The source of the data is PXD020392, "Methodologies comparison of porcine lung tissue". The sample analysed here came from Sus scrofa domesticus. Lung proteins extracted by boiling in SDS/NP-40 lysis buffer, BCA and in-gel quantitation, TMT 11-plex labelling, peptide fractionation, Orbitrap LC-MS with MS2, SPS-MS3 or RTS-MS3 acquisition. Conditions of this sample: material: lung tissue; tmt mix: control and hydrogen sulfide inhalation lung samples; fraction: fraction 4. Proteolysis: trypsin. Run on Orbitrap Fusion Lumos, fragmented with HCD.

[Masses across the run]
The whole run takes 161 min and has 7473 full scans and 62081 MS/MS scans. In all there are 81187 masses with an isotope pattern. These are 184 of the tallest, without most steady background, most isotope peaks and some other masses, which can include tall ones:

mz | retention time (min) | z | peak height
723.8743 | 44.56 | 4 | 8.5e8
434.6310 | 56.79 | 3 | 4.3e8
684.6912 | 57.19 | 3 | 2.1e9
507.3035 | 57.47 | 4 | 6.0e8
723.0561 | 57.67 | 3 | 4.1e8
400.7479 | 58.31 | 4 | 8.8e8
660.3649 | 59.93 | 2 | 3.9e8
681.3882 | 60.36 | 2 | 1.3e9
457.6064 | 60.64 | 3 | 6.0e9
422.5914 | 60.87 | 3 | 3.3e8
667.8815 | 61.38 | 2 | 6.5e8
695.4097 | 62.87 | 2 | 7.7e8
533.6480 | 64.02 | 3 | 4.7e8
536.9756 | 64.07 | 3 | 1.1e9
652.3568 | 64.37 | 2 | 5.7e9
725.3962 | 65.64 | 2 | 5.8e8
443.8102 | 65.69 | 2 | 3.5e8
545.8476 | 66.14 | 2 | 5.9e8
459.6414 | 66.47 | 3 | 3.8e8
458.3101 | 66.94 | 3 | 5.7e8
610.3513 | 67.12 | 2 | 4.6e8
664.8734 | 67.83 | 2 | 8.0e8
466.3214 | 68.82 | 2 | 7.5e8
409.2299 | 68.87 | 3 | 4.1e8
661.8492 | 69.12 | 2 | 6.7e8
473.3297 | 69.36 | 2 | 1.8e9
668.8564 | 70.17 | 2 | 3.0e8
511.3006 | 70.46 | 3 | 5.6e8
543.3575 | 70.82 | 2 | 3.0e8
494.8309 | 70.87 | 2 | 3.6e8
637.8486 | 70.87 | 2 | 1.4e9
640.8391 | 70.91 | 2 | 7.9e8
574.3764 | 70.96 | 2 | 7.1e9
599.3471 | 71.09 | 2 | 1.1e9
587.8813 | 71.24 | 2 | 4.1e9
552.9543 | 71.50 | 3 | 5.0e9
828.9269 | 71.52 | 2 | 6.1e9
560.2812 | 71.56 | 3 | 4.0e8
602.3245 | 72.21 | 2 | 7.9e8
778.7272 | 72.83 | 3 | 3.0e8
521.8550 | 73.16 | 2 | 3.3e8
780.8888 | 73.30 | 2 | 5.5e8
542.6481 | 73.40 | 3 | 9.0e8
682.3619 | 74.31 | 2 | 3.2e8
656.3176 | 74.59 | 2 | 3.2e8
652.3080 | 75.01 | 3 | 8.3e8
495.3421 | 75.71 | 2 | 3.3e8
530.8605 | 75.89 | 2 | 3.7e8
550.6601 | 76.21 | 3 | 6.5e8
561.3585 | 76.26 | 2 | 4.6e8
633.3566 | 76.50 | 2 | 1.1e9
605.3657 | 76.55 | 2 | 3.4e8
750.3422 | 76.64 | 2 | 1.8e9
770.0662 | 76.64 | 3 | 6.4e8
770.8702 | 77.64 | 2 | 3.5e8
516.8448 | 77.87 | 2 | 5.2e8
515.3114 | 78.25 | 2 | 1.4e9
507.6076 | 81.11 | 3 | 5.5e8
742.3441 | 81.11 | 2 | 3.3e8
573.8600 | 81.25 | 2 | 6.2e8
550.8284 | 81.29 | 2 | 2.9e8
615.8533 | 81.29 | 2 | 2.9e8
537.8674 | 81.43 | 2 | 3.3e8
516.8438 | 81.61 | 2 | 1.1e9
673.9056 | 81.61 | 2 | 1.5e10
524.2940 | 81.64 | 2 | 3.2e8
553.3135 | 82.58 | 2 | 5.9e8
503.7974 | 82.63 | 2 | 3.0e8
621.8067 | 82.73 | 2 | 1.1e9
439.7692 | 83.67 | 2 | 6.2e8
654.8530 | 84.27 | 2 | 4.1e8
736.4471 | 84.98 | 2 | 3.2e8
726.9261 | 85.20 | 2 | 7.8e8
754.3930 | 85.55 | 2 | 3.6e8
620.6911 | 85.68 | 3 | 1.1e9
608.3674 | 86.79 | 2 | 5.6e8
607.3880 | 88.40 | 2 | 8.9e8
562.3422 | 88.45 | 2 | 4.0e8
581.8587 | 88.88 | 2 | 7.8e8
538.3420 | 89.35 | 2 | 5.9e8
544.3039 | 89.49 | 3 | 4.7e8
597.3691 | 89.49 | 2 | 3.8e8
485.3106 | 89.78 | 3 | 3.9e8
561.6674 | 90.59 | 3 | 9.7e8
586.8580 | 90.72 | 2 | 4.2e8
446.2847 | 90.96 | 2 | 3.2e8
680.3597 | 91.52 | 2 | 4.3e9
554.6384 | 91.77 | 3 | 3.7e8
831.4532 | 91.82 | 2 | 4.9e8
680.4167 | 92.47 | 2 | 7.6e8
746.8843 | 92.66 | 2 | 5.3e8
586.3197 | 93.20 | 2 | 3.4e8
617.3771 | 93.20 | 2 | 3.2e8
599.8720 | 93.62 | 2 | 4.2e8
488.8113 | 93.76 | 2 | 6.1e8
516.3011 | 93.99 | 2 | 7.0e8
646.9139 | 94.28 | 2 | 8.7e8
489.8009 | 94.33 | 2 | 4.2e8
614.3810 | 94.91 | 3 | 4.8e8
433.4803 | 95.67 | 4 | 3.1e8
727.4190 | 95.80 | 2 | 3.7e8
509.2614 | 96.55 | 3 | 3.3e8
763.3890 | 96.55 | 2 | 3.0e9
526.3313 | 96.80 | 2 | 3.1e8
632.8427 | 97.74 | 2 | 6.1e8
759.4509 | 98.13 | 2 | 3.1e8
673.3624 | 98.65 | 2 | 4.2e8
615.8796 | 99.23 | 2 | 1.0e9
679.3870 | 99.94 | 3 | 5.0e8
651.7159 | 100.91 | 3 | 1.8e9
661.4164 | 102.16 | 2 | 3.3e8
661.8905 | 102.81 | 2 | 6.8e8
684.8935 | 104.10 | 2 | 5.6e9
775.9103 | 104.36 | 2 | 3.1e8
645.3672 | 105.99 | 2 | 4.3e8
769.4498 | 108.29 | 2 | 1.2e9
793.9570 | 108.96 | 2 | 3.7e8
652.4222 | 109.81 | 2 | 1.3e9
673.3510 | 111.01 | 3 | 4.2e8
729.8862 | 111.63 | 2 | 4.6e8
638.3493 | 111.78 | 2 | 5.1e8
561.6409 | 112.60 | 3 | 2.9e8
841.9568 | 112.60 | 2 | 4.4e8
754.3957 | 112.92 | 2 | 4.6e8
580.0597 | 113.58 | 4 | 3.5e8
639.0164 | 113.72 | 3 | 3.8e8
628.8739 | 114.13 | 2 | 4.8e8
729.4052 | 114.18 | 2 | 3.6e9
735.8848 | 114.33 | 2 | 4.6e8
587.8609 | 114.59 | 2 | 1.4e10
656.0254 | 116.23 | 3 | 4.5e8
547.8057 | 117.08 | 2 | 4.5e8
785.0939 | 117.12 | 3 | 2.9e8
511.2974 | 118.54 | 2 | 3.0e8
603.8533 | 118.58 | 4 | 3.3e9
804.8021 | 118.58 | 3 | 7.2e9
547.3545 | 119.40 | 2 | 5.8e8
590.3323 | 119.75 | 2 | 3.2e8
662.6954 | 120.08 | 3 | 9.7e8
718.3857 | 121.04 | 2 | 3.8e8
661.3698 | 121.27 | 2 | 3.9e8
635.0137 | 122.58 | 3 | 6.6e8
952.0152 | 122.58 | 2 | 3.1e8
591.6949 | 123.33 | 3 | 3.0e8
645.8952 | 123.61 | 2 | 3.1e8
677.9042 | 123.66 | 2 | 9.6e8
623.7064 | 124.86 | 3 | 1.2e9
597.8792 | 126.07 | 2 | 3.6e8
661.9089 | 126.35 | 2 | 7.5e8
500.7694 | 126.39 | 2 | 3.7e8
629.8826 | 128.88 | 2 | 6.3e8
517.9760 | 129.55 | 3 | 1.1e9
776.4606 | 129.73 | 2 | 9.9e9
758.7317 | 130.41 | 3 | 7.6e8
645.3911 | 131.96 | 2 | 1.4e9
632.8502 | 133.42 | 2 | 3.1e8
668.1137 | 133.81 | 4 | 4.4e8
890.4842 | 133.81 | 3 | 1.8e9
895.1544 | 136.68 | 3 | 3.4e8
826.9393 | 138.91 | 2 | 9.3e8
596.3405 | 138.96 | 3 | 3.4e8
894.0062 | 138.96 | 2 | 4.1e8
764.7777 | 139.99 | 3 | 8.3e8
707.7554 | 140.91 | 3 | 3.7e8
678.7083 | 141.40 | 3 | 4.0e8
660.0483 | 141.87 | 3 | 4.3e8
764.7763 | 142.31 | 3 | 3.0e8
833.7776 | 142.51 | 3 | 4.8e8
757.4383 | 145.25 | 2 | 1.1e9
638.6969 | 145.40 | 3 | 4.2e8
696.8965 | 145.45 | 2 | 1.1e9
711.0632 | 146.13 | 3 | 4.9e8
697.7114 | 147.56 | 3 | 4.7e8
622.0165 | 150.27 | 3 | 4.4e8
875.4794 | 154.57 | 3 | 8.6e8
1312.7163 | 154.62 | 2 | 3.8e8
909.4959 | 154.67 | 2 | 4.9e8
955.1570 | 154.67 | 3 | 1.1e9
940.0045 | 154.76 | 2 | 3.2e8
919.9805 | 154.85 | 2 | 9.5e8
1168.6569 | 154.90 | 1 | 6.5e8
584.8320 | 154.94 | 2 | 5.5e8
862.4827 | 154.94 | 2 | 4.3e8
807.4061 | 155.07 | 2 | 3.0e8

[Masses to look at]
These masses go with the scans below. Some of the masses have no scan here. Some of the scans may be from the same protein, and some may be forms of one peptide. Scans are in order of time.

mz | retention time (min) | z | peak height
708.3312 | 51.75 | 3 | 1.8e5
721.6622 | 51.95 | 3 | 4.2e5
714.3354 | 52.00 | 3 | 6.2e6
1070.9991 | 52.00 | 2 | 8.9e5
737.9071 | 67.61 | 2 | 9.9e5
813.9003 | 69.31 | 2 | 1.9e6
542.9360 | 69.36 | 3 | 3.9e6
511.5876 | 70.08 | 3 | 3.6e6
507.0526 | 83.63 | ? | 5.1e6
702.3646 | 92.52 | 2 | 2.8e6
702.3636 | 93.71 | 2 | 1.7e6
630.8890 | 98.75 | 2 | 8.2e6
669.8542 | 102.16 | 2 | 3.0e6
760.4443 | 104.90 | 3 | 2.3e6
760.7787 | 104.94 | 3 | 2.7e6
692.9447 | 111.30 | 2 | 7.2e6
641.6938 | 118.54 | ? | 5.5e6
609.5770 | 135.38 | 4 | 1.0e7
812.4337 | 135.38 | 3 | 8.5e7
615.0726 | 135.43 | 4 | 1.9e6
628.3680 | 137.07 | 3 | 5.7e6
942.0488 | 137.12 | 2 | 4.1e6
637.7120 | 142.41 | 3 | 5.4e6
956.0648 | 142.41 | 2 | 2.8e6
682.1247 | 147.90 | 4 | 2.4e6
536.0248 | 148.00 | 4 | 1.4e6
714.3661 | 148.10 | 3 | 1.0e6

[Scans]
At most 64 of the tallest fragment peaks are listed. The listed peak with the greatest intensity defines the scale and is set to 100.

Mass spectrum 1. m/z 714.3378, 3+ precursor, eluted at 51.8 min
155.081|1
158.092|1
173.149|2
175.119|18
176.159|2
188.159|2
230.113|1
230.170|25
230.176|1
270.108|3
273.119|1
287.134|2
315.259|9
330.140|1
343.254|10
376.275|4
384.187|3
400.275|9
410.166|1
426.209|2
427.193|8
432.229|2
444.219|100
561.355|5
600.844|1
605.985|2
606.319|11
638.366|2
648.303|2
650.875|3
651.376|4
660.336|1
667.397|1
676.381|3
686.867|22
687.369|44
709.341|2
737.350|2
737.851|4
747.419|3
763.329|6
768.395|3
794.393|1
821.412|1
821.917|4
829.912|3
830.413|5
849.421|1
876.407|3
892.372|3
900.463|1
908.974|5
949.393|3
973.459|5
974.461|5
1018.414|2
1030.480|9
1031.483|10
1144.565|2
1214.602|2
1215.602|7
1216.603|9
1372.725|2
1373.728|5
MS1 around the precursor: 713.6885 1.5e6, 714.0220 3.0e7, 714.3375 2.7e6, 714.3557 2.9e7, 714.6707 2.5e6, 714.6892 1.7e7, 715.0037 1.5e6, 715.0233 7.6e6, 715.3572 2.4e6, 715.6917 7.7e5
Call: [TMT6plex]-SDSEDEGSTQEADGQK[TMT6plex] [probable, 90%]
From: Phosphatidylinositol 4-kinase alpha (A0A480YY06)
Assigned peaks:
376.275,y1
561.355,y3
676.381,y4
747.419,y5
432.229,b2
648.303,b4
763.329,b5
892.372,b6
949.393,b7
1018.414,b8-H2O
230.170,intact tag

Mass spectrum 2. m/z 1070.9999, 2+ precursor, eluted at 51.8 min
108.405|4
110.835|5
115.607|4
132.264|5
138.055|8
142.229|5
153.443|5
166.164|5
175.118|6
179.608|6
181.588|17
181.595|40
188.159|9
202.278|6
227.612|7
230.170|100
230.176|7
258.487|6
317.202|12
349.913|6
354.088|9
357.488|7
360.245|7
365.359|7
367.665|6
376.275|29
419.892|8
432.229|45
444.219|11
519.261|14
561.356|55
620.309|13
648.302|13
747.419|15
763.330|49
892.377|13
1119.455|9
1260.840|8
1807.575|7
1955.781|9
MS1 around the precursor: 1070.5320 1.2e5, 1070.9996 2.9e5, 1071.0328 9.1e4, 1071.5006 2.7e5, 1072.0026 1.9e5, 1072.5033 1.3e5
The same neutral mass as scan 1, in a different charge state and at about the same time. The peaks in common include that scan's b2, b4, b5, b6, y1, y3 and y5.
Call: [TMT6plex]-SDSEDEGSTQEADGQK[TMT6plex] [confident, 99%]
From: Phosphatidylinositol 4-kinase alpha (A0A480YY06)
Assigned peaks:
376.275,y1
561.356,y3
747.419,y5
317.202,b1
432.229,b2
519.261,b3
648.302,b4
763.330,b5
892.377,b6
1119.455,b9-H2O
620.309,a4
230.170,intact tag

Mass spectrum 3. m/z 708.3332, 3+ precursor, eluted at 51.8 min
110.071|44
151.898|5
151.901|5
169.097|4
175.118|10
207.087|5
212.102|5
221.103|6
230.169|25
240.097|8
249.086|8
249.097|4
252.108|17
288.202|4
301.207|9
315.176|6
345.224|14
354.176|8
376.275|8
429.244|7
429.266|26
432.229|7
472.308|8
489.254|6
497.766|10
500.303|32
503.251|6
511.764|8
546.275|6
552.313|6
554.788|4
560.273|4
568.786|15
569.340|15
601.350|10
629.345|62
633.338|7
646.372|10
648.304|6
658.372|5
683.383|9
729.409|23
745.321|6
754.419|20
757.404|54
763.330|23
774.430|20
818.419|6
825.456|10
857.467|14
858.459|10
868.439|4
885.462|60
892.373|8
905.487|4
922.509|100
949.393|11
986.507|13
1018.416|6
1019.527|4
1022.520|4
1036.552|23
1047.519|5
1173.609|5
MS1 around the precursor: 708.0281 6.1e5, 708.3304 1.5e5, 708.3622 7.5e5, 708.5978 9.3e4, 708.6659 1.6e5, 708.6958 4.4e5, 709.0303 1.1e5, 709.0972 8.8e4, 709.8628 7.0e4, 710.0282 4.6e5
Call: [TMT6plex]-SDSEDEGSTQEAD[Dehydrated]GQK[TMT6plex] [possible, 40%]
From: Phosphatidylinositol 4-kinase alpha (A0A480YY06), if the peptide is right
Assigned peaks:
376.275,y1
658.372,y4
729.409,y5
858.459,y6
986.507,y7
432.229,b2
648.304,b4
763.330,b5
892.373,b6
949.393,b7
745.321,b5-H2O
1018.416,b8-H2O
230.169,intact tag

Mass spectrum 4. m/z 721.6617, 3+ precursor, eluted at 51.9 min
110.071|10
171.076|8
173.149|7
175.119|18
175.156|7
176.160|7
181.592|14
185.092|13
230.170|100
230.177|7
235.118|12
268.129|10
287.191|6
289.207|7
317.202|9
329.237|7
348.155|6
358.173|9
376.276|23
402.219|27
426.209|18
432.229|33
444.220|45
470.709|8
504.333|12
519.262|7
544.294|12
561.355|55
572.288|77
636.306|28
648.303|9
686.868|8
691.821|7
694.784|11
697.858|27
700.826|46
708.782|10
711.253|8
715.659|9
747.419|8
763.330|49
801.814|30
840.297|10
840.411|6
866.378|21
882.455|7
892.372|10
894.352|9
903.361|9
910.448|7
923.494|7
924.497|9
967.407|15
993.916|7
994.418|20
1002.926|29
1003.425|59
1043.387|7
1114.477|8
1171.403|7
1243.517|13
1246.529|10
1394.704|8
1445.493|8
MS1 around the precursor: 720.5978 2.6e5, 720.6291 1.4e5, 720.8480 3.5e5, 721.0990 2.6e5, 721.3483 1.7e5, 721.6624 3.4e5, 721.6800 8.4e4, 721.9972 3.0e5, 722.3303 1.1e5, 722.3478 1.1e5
Compared with scan 1, this peptide measures about 21.97 Da heavier. Shared peaks include that scan's b2, b4, b5, b6, y1, y3 and y5.
Call: [TMT6plex]-SDSEDEGSTQEADGQK[TMT6plex] with a sodium ion in place of a proton (+21.982 Da) (unlocalised) [probable, 90%]
From: Phosphatidylinositol 4-kinase alpha (A0A480YY06)
Assigned peaks:
376.276,y1
504.333,y2
561.355,y3
747.419,y5
636.306,y10++
700.826,y11++
866.378,y14++
317.202,b1
432.229,b2
519.262,b3
648.303,b4
763.330,b5
892.372,b6
691.821,y11-H2O++
289.207,a1
715.659,precursor-H2O+++
230.170,intact tag

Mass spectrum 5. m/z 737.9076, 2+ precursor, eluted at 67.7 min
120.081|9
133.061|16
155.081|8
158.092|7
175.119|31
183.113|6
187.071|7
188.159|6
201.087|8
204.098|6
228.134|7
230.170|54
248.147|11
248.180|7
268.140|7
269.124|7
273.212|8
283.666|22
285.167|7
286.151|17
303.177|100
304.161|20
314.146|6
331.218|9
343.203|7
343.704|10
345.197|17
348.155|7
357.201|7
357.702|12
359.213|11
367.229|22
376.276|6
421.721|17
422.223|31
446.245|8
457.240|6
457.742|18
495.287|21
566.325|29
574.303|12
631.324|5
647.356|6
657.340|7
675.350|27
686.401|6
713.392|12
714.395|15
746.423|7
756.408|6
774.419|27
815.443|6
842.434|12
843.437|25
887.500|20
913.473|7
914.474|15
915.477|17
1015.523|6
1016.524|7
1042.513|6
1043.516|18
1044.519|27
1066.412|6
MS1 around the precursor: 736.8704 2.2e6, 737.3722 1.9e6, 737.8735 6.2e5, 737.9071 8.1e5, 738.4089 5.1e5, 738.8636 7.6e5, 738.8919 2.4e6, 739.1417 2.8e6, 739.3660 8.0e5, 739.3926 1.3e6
Call: [TMT6plex]-ESQTVLVAN[Deamidated]QR [confident, 99%]
From: Transmembrane protein 100 (TMEM100, A0A8D0VUB3)
Assigned peaks:
175.119,y1
303.177,y2
359.213,b1
446.245,b2
574.303,b3
675.350,b4
774.419,b5
887.500,b6
158.092,y1-NH3
285.167,y2-H2O
286.151,y2-NH3
657.340,b4-H2O
756.408,b5-H2O
331.218,a1
647.356,a4
746.423,a5
230.170,intact tag

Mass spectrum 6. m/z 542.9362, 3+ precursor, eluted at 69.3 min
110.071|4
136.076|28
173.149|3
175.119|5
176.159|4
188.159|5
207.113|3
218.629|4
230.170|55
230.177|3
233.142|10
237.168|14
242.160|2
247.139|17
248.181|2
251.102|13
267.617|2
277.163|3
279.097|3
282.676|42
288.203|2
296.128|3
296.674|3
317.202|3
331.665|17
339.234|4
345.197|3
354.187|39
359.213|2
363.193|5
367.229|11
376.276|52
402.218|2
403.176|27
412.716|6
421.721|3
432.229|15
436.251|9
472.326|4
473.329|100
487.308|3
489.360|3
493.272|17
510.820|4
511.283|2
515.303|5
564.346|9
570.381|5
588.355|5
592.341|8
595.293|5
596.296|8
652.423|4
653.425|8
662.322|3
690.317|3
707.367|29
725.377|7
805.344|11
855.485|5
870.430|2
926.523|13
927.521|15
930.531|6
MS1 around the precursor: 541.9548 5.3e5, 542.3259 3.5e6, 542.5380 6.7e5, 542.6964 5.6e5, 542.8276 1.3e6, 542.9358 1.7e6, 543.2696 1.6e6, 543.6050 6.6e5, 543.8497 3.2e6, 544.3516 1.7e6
Call: [TMT6plex]-HS[Phospho]GVDYADPK[TMT6plex] [confident, 99%]
From: Caveolin-2 (CAV2, Q2QLE2)
Assigned peaks:
376.276,y1
473.329,y2
237.168,y2++
588.355,y3
367.229,b1
267.617,b2++
296.128,b3++
690.317,b4
805.344,b5
403.176,b5++
436.251,b2-H3PO4
218.629,b2-H3PO4++
493.272,b3-H3PO4
247.139,b3-H3PO4++
592.341,b4-H3PO4
296.674,b4-H3PO4++
707.367,b5-H3PO4
354.187,b5-H3PO4++
870.430,b6-H3PO4
339.234,a1
662.322,a4
251.102,internal DY-CO
279.097,internal DY
110.071,imm H
136.076,imm Y
230.170,intact tag

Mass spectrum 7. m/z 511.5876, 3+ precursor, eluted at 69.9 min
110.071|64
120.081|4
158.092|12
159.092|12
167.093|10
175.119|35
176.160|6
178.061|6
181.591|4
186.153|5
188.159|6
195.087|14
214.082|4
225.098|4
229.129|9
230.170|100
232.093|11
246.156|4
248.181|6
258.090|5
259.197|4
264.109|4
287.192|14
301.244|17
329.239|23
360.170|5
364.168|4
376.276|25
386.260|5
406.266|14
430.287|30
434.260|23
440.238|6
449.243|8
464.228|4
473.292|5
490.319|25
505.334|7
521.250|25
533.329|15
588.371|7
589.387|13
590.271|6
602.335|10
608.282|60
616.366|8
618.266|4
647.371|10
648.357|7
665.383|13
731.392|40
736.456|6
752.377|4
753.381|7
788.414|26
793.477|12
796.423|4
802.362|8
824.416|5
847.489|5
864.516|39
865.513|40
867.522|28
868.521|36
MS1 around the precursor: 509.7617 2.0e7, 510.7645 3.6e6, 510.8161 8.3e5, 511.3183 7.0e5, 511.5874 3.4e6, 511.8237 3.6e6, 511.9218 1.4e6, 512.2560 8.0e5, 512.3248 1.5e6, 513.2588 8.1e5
Call: [TMT6plex]-VTWDGHSGSMAR [confident, 99%]
From: Splicing factor 3A subunit 1 (SF3A1, A0A4X1VBF2)
Assigned peaks:
175.119,y1
246.156,y2
464.228,y4
521.250,y5
608.282,y6
802.362,y8
329.239,b1
430.287,b2
616.366,b3
731.392,b4
788.414,b5
158.092,y1-NH3
229.129,y2-NH3
360.170,y3-NH3
590.271,y6-H2O
364.168,y7-H2O++
301.244,a1
588.371,a3
167.093,internal GH-CO
195.087,internal GH
214.082,internal SGS-H2O
225.098,internal HS
232.093,internal SGS
110.071,imm H
159.092,imm W
230.170,intact tag

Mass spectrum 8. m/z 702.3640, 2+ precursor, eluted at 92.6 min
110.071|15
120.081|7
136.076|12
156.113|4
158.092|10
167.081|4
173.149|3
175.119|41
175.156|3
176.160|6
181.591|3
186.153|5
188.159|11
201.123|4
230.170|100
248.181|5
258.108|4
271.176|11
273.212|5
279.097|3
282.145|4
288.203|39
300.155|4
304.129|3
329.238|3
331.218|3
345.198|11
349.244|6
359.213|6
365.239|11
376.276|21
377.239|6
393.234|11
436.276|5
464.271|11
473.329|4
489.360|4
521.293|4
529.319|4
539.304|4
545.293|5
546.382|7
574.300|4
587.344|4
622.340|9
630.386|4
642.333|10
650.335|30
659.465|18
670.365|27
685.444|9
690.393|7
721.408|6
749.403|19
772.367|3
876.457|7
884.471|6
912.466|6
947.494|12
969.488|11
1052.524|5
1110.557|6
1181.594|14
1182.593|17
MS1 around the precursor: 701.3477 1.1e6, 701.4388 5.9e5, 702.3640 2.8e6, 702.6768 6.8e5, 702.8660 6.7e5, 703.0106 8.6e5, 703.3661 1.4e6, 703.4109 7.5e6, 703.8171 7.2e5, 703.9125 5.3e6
Call: [TMT6plex]-YAGEVYGM[Oxidation]IR [confident, 99%]
From: Phosphatidylinositol 4-kinase alpha (A0A480YY06)
Assigned peaks:
175.119,y1
288.203,y2
393.234,b1
464.271,b2
521.293,b3
650.335,b4
749.403,b5
912.466,b6
969.488,b7
158.092,y1-NH3
271.176,y2-NH3
690.393,y6-CH4SO
876.457,y8-CH4SO
947.494,y9-CH4SO
1052.524,b8-CH4SO
365.239,a1
436.276,a2
622.340,a4
721.408,a5
884.471,a6
670.365,precursor-CH4SO++
258.108,internal AGE
136.076,imm Y
230.170,intact tag

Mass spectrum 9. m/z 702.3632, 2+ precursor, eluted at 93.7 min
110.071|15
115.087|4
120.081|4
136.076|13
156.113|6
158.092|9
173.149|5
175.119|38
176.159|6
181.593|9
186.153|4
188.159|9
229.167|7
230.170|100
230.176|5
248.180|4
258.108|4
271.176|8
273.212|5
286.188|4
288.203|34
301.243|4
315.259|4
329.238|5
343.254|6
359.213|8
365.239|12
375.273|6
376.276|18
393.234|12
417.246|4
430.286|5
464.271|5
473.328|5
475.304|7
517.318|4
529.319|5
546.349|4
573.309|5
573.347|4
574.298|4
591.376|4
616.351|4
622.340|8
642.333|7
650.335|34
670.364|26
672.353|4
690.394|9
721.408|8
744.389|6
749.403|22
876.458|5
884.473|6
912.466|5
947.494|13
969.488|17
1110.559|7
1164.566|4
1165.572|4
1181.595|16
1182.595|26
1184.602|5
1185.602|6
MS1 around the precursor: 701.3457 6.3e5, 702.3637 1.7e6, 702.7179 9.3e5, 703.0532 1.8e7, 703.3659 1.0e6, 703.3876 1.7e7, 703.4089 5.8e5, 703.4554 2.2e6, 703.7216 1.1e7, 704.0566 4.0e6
Same precursor as scan 8. Recurring here: scan 8's b1, b2, b4, b5, b6, b7, y1 and y2.
Call: [TMT6plex]-YAGEVYGM[Oxidation]IR [confident, 99%]
From: Phosphatidylinositol 4-kinase alpha (A0A480YY06)
Assigned peaks:
175.119,y1
288.203,y2
393.234,b1
464.271,b2
650.335,b4
749.403,b5
912.466,b6
969.488,b7
158.092,y1-NH3
271.176,y2-NH3
690.394,y6-CH4SO
876.458,y8-CH4SO
947.494,y9-CH4SO
365.239,a1
622.340,a4
721.408,a5
884.473,a6
670.364,precursor-CH4SO++
258.108,internal AGE
136.076,imm Y
230.170,intact tag

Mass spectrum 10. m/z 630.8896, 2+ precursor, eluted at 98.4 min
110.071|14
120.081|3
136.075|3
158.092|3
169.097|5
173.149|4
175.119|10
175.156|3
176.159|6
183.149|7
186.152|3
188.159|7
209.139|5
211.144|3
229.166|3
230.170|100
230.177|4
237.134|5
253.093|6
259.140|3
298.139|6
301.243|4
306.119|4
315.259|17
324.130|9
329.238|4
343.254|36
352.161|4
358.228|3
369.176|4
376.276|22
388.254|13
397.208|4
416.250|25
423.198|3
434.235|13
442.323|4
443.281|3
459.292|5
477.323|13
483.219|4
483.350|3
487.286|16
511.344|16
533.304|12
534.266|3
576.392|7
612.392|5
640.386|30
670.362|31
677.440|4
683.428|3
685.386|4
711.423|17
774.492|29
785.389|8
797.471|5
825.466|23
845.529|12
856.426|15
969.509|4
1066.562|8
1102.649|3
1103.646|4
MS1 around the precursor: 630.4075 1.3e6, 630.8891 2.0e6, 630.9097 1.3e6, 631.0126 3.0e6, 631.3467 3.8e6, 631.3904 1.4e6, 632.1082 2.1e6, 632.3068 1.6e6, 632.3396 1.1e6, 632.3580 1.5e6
Call: [TMT6plex]-WAPTVTK[TMT6plex] [confident, 99%]
From: Phosphatidylinositol 4-kinase alpha (A0A480YY06)
Assigned peaks:
376.276,y1
477.323,y2
576.392,y3
677.440,y4
774.492,y5
845.529,y6
416.250,b1
487.286,b2
685.386,b4
388.254,a1
459.292,a2
230.170,intact tag
Looks chimeric with: [TMT6plex]-IPAEANPLADHVSATR (3+, m/z 631.01): y1 175.119, y4 434.235, b3 511.344, y5 533.304, b4 640.386, y6 670.362, b5 711.423, y7 785.389, b6 825.466, y8 856.426, y9 969.509, y10 1066.562

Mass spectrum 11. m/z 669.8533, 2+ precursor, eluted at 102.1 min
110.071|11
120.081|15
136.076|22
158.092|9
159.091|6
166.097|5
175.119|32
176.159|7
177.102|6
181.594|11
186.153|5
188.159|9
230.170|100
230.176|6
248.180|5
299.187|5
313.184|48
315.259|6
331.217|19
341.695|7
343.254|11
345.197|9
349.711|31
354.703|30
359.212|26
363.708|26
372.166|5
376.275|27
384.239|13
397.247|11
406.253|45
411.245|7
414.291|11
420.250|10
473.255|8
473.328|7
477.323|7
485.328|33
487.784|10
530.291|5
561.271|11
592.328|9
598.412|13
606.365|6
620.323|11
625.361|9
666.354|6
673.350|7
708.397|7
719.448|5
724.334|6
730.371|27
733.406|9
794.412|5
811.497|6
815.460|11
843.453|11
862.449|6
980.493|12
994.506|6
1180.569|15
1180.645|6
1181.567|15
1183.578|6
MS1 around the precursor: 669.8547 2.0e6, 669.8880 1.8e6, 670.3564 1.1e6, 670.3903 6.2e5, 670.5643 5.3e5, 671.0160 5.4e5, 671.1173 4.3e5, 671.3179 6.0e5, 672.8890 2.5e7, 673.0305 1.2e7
Call: [TMT6plex]-EWQGIYSAR [confident, 99%]
From: Phosphodiesterase (PDE8A, A0A4X1UL47)
Assigned peaks:
175.119,y1
666.354,y6
794.412,y7
980.493,y8
359.212,b1
673.350,b3
730.371,b4
843.453,b5
158.092,y1-NH3
331.217,a1
815.460,a5
372.166,internal WQG
136.076,imm Y
159.091,imm W
230.170,intact tag
Looks chimeric with: [TMT6plex]-ENFLETK[TMT6plex] (2+, m/z 669.89): y1 376.275, b2 473.255, y2 477.323, y3 606.365, b3 620.323, y4 719.448, b4 733.406, b5 862.449

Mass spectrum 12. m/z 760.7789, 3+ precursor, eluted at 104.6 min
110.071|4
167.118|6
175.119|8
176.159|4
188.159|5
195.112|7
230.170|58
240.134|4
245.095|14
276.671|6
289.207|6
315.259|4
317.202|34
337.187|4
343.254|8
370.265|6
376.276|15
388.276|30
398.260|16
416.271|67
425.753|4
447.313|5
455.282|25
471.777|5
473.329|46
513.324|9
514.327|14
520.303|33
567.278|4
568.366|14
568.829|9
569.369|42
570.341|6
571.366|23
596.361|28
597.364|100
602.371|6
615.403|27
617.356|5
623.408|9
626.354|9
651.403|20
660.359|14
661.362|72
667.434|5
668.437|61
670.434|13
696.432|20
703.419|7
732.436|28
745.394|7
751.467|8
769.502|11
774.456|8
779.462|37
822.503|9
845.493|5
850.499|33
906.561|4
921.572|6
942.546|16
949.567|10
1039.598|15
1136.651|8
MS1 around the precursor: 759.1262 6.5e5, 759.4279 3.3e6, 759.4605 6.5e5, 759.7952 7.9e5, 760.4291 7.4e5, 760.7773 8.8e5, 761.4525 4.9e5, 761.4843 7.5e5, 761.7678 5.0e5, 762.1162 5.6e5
Call: [TMT6plex]-PAGPVQAVPPPPPAATEPK[TMT6plex] at M+1 [confident, 99%]
From: Splicing factor 3A subunit 1 (SF3A1, A0A4X1VBF2)
Assigned peaks:
376.276,y1
473.329,y2
602.371,y3
703.419,y4
774.456,y5
845.493,y6
942.546,y7
471.777,y7++
1039.598,y8
520.303,y8++
1136.651,y9
568.829,y9++
617.356,y10++
398.260,b2
455.282,b3
651.403,b5
779.462,b6
850.499,b7
949.567,b8
370.265,a2
623.408,a5
751.467,a6
822.503,a7
921.572,a8
240.134,internal PAA
337.187,internal PPAA
567.278,internal PPAATE
230.170,intact tag

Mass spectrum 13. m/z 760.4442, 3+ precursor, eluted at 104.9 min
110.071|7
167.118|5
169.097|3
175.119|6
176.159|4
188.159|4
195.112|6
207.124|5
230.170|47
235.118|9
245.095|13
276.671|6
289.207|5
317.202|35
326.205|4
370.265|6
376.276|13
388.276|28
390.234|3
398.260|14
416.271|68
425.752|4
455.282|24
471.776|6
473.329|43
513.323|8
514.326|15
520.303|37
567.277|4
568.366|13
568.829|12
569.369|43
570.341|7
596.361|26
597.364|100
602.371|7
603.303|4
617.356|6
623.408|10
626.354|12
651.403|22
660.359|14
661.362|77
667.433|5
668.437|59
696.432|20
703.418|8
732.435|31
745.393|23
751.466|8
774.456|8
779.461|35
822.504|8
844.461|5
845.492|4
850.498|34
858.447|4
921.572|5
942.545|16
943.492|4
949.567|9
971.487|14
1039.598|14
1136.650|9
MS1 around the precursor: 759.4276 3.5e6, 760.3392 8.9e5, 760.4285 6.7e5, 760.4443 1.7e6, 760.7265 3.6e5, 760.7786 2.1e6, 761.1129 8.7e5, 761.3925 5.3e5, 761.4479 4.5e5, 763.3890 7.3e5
Call: [TMT6plex]-PAGPVQAVPPPPPAATEPK[TMT6plex] [confident, 99%]
From: Splicing factor 3A subunit 1 (SF3A1, A0A4X1VBF2)
Assigned peaks:
376.276,y1
473.329,y2
602.371,y3
703.418,y4
774.456,y5
845.492,y6
942.545,y7
471.776,y7++
1039.598,y8
520.303,y8++
1136.650,y9
568.829,y9++
617.356,y10++
398.260,b2
455.282,b3
651.403,b5
779.461,b6
850.498,b7
949.567,b8
370.265,a2
623.408,a5
751.466,a6
822.504,a7
921.572,a8
567.277,internal PPAATE
230.170,intact tag

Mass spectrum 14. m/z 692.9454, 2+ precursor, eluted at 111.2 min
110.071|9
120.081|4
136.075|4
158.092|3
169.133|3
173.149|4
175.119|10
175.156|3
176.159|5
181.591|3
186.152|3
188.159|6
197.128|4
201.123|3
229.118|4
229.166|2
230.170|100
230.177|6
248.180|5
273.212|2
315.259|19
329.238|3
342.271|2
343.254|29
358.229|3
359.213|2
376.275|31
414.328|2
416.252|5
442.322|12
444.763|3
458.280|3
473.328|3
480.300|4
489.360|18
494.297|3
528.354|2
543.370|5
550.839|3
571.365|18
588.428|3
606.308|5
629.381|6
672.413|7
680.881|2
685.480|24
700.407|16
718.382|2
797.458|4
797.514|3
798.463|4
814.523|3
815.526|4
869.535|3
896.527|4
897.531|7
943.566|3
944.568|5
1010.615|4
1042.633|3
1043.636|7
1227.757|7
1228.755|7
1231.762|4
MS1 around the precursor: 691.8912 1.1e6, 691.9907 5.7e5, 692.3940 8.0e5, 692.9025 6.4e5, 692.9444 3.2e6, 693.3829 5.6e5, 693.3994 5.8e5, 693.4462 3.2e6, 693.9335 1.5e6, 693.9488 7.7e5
Call: [TMT6plex]-IVEEPVLK[TMT6plex] [confident, 99%]
From: Phosphatidylinositol 4-kinase alpha (A0A480YY06)
Assigned peaks:
376.275,y1
489.360,y2
588.428,y3
685.480,y4
814.523,y5
943.566,y6
1042.633,y7
343.254,b1
442.322,b2
571.365,b3
700.407,b4
797.458,b5
896.527,b6
315.259,a1
414.328,a2
543.370,a3
672.413,a4
230.170,intact tag

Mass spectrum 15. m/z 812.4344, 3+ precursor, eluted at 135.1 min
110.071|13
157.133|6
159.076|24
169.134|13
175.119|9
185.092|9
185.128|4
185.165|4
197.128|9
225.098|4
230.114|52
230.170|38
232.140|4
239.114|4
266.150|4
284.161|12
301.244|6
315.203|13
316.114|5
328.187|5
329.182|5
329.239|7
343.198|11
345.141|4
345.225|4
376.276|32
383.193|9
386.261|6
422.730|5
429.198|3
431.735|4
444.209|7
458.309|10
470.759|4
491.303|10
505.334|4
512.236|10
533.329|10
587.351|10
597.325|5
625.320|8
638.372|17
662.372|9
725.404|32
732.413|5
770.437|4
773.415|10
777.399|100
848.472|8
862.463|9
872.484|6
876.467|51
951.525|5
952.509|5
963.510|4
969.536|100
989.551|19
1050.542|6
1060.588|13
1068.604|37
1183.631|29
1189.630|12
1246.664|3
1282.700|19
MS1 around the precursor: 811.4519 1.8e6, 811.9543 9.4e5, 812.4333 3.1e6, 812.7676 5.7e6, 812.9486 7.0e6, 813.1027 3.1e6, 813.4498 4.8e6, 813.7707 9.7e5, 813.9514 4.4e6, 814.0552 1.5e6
Call: [TMT6plex]-VGFEDVIAEPVSTHSFDK[TMT6plex] [confident, 99%]
From: Caveolin-2 (CAV2, Q2QLE2)
Assigned peaks:
376.276,y1
491.303,y2
638.372,y3
725.404,y4
862.463,y5
431.735,y5++
963.510,y6
1050.542,y7
1246.664,y9
329.239,b1
386.261,b2
533.329,b3
662.372,b4
777.399,b5
876.467,b6
989.551,b7
1060.588,b8
1189.630,b9
422.730,y5-H2O++
301.244,a1
505.334,a3
848.472,a6
157.133,internal IA-CO
169.134,internal PV-CO
185.128,internal IA
197.128,internal PV
225.098,internal HS
239.114,internal TH
266.150,internal PVS-H2O
284.161,internal PVS
328.187,internal DVI
110.071,imm H
230.170,intact tag

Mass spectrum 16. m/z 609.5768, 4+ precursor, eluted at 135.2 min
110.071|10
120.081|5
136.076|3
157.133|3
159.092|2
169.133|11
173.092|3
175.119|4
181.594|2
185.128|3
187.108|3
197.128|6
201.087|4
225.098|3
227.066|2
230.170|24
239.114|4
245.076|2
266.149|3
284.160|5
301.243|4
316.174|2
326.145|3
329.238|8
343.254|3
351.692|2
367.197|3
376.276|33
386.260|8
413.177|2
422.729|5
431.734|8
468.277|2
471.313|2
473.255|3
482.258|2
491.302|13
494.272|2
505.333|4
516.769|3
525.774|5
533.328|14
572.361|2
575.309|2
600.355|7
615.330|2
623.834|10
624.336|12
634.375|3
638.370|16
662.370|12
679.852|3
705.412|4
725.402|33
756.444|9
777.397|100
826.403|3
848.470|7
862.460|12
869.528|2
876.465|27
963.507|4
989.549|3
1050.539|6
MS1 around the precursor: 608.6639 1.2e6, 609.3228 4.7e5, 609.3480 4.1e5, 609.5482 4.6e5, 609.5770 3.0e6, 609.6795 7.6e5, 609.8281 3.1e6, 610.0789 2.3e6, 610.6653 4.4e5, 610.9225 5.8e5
The same neutral mass as scan 15, at another charge and at about the same time. Shared peaks include that scan's y1, y2, y3, y4, y5, y5++, y6 and y7.
Call: [TMT6plex]-VGFEDVIAEPVSTHSFDK[TMT6plex] [confident, 99%]
From: Caveolin-2 (CAV2, Q2QLE2)
Assigned peaks:
376.276,y1
491.302,y2
638.370,y3
725.402,y4
862.460,y5
431.734,y5++
963.507,y6
482.258,y6++
1050.539,y7
525.774,y7++
575.309,y8++
623.834,y9++
329.238,b1
386.260,b2
533.328,b3
662.370,b4
777.397,b5
876.465,b6
989.549,b7
422.729,y5-H2O++
473.255,y6-H2O++
516.769,y7-H2O++
301.243,a1
505.333,a3
634.375,a4
848.470,a6
157.133,internal IA-CO
169.133,internal PV-CO
173.092,internal AE-CO
185.128,internal IA
187.108,internal VS
197.128,internal PV
201.087,internal AE
225.098,internal HS
227.066,internal ED-H2O
239.114,internal TH
245.076,internal ED
266.149,internal PVS-H2O
284.160,internal PVS
326.145,internal STH
413.177,internal STHS
110.071,imm H
120.081,imm F
230.170,intact tag
624.336,y9++ isotope

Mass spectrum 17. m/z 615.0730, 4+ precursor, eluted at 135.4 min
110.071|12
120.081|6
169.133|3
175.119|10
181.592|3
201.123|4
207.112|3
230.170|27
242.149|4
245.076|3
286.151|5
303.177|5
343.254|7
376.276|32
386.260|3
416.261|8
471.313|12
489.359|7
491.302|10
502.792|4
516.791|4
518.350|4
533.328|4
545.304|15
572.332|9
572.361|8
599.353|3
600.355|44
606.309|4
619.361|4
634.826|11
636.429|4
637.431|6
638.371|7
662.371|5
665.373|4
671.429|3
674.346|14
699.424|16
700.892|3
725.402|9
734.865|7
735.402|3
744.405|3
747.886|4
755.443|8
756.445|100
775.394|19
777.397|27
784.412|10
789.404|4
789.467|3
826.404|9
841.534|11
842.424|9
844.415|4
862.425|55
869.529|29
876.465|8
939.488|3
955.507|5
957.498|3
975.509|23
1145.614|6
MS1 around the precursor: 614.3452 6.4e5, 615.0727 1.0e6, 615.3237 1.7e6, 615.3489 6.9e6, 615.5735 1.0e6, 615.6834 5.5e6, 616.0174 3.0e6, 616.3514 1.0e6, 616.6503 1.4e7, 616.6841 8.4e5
Compared with scan 15, the neutral mass is about 21.98 Da heavier. The peaks in common include that scan's b3, b4, b5, b6, y1, y2, y3 and y4.
Call: [TMT6plex]-VGFEDVIAEPVSTHSFDK[TMT6plex] with a sodium ion in place of a proton (+21.982 Da); the site is not settled [probable, 90%]
From: Caveolin-2 (CAV2, Q2QLE2)
Assigned peaks:
376.276,y1
491.302,y2
638.371,y3
725.402,y4
734.865,y11++
386.260,b2
533.328,b3
662.371,b4
777.397,b5
876.465,b6
110.071,imm H
120.081,imm F
230.170,intact tag

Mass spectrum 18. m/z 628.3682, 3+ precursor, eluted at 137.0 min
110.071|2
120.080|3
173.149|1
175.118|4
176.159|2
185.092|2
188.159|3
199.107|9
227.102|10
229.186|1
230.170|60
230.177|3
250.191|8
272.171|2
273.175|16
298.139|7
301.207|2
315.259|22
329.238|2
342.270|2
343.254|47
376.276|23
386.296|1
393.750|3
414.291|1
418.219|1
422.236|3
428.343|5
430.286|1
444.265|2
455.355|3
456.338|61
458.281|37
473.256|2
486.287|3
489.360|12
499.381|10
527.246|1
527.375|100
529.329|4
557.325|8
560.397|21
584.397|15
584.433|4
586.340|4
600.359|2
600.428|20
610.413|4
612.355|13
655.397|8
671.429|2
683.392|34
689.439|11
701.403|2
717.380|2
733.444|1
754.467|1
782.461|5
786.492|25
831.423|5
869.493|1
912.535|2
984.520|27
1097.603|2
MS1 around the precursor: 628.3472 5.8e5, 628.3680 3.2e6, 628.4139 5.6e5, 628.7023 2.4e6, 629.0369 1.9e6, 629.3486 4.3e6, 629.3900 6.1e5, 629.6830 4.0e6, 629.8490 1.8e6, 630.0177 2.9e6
Call: [TMT6plex]-LDPGAVSDIPEAIK[TMT6plex] [confident, 99%]
From: Phosphatidylinositol 4-kinase alpha (A0A480YY06)
Assigned peaks:
376.276,y1
489.360,y2
560.397,y3
689.439,y4
786.492,y5
393.750,y5++
343.254,b1
458.281,b2
612.355,b4
683.392,b5
782.461,b6
869.493,b7
984.520,b8
1097.603,b9
671.429,y4-H2O
315.259,a1
430.286,a2
655.397,a5
754.467,a6
199.107,internal PE-CO
227.102,internal PE
298.139,internal PEA
527.246,internal PGAVSD
230.170,intact tag

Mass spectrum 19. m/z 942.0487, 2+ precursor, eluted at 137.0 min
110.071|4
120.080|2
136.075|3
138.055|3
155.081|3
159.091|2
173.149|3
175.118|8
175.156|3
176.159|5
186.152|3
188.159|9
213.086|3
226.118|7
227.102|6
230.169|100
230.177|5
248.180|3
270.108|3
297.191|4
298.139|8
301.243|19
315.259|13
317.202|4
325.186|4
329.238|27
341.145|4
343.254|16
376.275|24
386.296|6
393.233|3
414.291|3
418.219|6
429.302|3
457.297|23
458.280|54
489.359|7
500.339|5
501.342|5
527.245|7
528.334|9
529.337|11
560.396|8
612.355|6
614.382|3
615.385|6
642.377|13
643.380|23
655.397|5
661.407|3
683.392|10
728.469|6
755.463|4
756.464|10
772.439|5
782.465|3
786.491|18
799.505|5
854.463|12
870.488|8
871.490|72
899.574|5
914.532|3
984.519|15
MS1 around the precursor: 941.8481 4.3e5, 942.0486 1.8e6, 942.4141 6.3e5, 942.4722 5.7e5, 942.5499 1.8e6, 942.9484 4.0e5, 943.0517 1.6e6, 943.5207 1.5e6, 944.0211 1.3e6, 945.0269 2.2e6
The same neutral mass as scan 18, in a different charge state and at about the same time. The peaks in common include that scan's b4, b5, b6, b8, y1, y2, y3 and y5.
Call: [TMT6plex]-LDPGAVSDIPEAIK[TMT6plex] [confident, 99%]
From: Phosphatidylinositol 4-kinase alpha (A0A480YY06)
Assigned peaks:
376.275,y1
489.359,y2
560.396,y3
786.491,y5
899.574,y6
343.254,b1
458.280,b2
612.355,b4
683.392,b5
782.465,b6
984.519,b8
315.259,a1
655.397,a5
226.118,internal PGA
270.108,internal DPG
298.139,internal PEA
325.186,internal PGAV
341.145,internal DPGA
527.245,internal PGAVSD
230.169,intact tag

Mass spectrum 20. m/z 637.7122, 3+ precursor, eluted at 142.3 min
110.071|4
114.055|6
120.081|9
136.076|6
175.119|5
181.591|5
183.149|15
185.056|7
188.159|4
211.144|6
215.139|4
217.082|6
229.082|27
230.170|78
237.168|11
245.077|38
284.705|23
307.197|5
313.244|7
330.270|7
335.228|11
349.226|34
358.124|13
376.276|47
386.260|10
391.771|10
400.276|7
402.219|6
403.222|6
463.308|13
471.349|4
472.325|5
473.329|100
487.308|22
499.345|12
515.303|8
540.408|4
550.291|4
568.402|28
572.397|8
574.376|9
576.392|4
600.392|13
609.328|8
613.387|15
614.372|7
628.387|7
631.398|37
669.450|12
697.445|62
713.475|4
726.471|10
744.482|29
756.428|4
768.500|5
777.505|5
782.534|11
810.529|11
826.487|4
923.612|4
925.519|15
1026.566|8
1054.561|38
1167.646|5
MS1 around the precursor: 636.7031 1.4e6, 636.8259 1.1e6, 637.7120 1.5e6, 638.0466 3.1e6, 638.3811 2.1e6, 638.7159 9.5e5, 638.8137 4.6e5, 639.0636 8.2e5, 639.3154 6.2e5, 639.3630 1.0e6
Call: [Acetyl]-ADEPIK[TMT6plex]EILGTPK[TMT6plex] [confident, 99%]
From: Transmembrane protein 100 (TMEM100, A0A8D0VUB3)
Assigned peaks:
376.276,y1
473.329,y2
237.168,y2++
574.376,y3
631.398,y4
744.482,y5
777.505,y10++
114.055,b1
229.082,b2
358.124,b3
925.519,b6
1054.561,b7
1167.646,b8
613.387,y4-H2O
614.372,y4-NH3
307.197,y4-H2O++
726.471,y5-H2O
768.500,y10-H2O++
1026.566,a7
183.149,internal PI-CO
211.144,internal PI
217.082,internal DE-CO
245.077,internal DE
471.349,internal IK[TMT6plex]
487.308,internal K[TMT6plex]E
568.402,internal PIK[TMT6plex]
600.392,internal IK[TMT6plex]E
697.445,internal EPIK[TMT6plex]
713.475,internal IK[TMT6plex]EI
810.529,internal PIK[TMT6plex]EI
923.612,internal PIK[TMT6plex]EIL
230.170,intact tag

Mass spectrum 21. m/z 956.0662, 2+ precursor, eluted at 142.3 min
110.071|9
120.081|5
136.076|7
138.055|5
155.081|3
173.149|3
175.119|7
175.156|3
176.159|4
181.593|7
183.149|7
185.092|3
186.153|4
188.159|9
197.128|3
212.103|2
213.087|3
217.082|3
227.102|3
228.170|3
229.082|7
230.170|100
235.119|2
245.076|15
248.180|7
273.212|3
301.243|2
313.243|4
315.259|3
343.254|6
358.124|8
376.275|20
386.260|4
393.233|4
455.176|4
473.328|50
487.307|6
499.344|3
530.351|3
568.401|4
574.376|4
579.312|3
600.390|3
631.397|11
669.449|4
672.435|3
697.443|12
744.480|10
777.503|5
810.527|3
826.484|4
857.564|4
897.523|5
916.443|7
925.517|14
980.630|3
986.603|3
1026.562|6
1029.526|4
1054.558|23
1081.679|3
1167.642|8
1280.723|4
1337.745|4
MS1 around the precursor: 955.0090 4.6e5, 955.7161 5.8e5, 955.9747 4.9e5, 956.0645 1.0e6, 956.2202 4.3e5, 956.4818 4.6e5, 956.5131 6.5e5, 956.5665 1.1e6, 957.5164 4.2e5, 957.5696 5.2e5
The same neutral mass as scan 20, at another charge and at about the same time. Recurring here: scan 20's b7, b8, y1, y2, y3, y4, y5 and y10++.
Call: [Acetyl]-ADEPIK[TMT6plex]EILGTPK[TMT6plex] [confident, 99%]
From: Transmembrane protein 100 (TMEM100, A0A8D0VUB3)
Assigned peaks:
376.275,y1
473.328,y2
574.376,y3
631.397,y4
744.480,y5
857.564,y6
986.603,y7
672.435,y8++
777.503,y10++
229.082,b2
358.124,b3
455.176,b4
925.517,b6
1054.558,b7
1167.642,b8
1280.723,b9
1337.745,b10
897.523,a6
1026.562,a7
568.401,internal PIK[TMT6plex]
600.390,internal IK[TMT6plex]E
697.443,internal EPIK[TMT6plex]
810.527,internal PIK[TMT6plex]EI
230.170,intact tag

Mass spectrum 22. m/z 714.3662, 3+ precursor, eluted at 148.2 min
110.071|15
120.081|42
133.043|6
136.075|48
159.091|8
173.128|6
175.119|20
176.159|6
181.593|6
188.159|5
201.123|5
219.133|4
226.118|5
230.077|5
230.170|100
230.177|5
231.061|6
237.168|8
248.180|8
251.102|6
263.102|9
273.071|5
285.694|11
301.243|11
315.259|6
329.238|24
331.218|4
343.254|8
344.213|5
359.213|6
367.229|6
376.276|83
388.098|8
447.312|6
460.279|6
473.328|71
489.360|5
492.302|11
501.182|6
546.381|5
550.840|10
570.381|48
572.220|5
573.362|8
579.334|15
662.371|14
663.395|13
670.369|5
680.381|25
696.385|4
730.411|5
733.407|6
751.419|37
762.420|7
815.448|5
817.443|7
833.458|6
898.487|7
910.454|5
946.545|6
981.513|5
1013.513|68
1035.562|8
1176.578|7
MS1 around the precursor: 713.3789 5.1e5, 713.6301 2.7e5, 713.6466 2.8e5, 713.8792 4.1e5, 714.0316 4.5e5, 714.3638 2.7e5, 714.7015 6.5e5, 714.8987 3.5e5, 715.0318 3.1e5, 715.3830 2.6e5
Call: [TMT6plex]-VYSTAFDYFSC[Carbamidomethyl]PPK[TMT6plex] at M+1 [confident, 99%]
From: Phosphatidylinositol 4-kinase alpha (A0A480YY06)
Assigned peaks:
376.276,y1
473.328,y2
237.168,y2++
570.381,y3
285.694,y3++
730.411,y4
817.443,y5
329.238,b1
492.302,b2
579.334,b3
680.381,b4
751.419,b5
898.487,b6
1013.513,b7
1176.578,b8
662.371,b4-H2O
733.407,b5-H2O
301.243,a1
251.102,internal YS
263.102,internal FD
120.081,imm F
133.043,imm C(cam)
136.075,imm Y
230.170,intact tag

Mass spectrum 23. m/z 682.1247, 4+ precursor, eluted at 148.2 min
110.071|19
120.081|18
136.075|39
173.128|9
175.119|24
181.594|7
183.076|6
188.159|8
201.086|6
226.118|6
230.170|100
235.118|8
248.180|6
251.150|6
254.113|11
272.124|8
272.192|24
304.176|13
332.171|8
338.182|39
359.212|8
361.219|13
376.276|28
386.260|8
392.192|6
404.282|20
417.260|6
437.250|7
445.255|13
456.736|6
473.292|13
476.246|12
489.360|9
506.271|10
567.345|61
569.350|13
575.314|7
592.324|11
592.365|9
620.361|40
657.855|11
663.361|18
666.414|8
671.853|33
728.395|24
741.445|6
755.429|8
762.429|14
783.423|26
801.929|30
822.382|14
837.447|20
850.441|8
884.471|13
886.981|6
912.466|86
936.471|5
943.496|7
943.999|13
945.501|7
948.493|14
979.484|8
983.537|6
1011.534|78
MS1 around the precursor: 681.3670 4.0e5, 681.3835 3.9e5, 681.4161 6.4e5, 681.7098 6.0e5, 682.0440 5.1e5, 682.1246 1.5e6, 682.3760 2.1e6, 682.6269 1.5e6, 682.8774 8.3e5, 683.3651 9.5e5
Call: none found

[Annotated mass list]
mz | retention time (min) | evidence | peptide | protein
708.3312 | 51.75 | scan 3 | [TMT6plex]-SDSEDEGSTQEAD[Dehydrated]GQK[TMT6plex] (only a guess) | Phosphatidylinositol 4-kinase alpha (A0A480YY06), if the peptide is right
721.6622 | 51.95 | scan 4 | [TMT6plex]-SDSEDEGSTQEADGQK[TMT6plex] with a sodium ion in place of a proton (+21.982 Da); the site is not settled | Phosphatidylinositol 4-kinase alpha (A0A480YY06)
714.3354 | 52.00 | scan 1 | [TMT6plex]-SDSEDEGSTQEADGQK[TMT6plex] | Phosphatidylinositol 4-kinase alpha (A0A480YY06)
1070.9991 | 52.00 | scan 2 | [TMT6plex]-SDSEDEGSTQEADGQK[TMT6plex] | Phosphatidylinositol 4-kinase alpha (A0A480YY06)
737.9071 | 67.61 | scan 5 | [TMT6plex]-ESQTVLVAN[Deamidated]QR | TMEM100
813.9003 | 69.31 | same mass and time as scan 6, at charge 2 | [TMT6plex]-HS[Phospho]GVDYADPK[TMT6plex] | CAV2
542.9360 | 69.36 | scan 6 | [TMT6plex]-HS[Phospho]GVDYADPK[TMT6plex] | CAV2
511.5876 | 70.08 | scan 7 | [TMT6plex]-VTWDGHSGSMAR | SF3A1
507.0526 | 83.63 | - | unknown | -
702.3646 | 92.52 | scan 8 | [TMT6plex]-YAGEVYGM[Oxidation]IR | Phosphatidylinositol 4-kinase alpha (A0A480YY06)
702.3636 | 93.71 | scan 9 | [TMT6plex]-YAGEVYGM[Oxidation]IR | Phosphatidylinositol 4-kinase alpha (A0A480YY06)
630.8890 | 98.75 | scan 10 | [TMT6plex]-WAPTVTK[TMT6plex] | Phosphatidylinositol 4-kinase alpha (A0A480YY06)
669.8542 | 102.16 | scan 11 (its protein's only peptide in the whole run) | [TMT6plex]-EWQGIYSAR | PDE8A (rests on one peptide)
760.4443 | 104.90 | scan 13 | [TMT6plex]-PAGPVQAVPPPPPAATEPK[TMT6plex] | SF3A1
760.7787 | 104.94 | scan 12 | [TMT6plex]-PAGPVQAVPPPPPAATEPK[TMT6plex] at M+1 | SF3A1
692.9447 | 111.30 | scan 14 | [TMT6plex]-IVEEPVLK[TMT6plex] | Phosphatidylinositol 4-kinase alpha (A0A480YY06)
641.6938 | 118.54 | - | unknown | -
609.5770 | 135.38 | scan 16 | [TMT6plex]-VGFEDVIAEPVSTHSFDK[TMT6plex] | CAV2
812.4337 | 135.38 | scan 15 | [TMT6plex]-VGFEDVIAEPVSTHSFDK[TMT6plex] | CAV2
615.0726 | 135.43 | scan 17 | [TMT6plex]-VGFEDVIAEPVSTHSFDK[TMT6plex], carrying a sodium ion in place of a proton (+21.982 Da) at an undetermined site | CAV2
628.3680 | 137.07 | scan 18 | [TMT6plex]-LDPGAVSDIPEAIK[TMT6plex] | Phosphatidylinositol 4-kinase alpha (A0A480YY06)
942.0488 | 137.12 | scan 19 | [TMT6plex]-LDPGAVSDIPEAIK[TMT6plex] | Phosphatidylinositol 4-kinase alpha (A0A480YY06)
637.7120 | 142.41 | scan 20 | [Acetyl]-ADEPIK[TMT6plex]EILGTPK[TMT6plex] | TMEM100
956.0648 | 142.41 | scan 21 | [Acetyl]-ADEPIK[TMT6plex]EILGTPK[TMT6plex] | TMEM100
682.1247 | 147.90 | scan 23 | unknown | -
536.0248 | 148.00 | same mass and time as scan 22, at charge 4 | [TMT6plex]-VYSTAFDYFSC[Carbamidomethyl]PPK[TMT6plex] at M+1 | Phosphatidylinositol 4-kinase alpha (A0A480YY06)
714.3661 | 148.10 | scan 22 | [TMT6plex]-VYSTAFDYFSC[Carbamidomethyl]PPK[TMT6plex] at M+1 | Phosphatidylinositol 4-kinase alpha (A0A480YY06)

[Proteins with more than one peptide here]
- Scans 1, 2, 4, 8, 9, 10, 14, 18, 19 and 22: 6 peptides of Phosphatidylinositol 4-kinase alpha (A0A480YY06). These scans cover residues 337-344, 1069-1075, 1147-1156, 1376-1389, 1576-1589 and 1824-1839 of its 2100 residues. Scan 3 may belong here too.
- Scans 5, 20 and 21: 2 peptides of Transmembrane protein 100 (TMEM100, A0A8D0VUB3). These scans cover residues 2-14 and 120-130 of its 134 residues.
- Scans 6, 15, 16 and 17: 2 peptides of Caveolin-2 (CAV2, Q2QLE2). These scans cover residues 22-31 and 51-68 of its 162 residues.
- Scans 7, 12 and 13: 2 peptides of Splicing factor 3A subunit 1 (SF3A1, A0A4X1VBF2). These scans cover residues 2-20 and 500-511 of its 793 residues.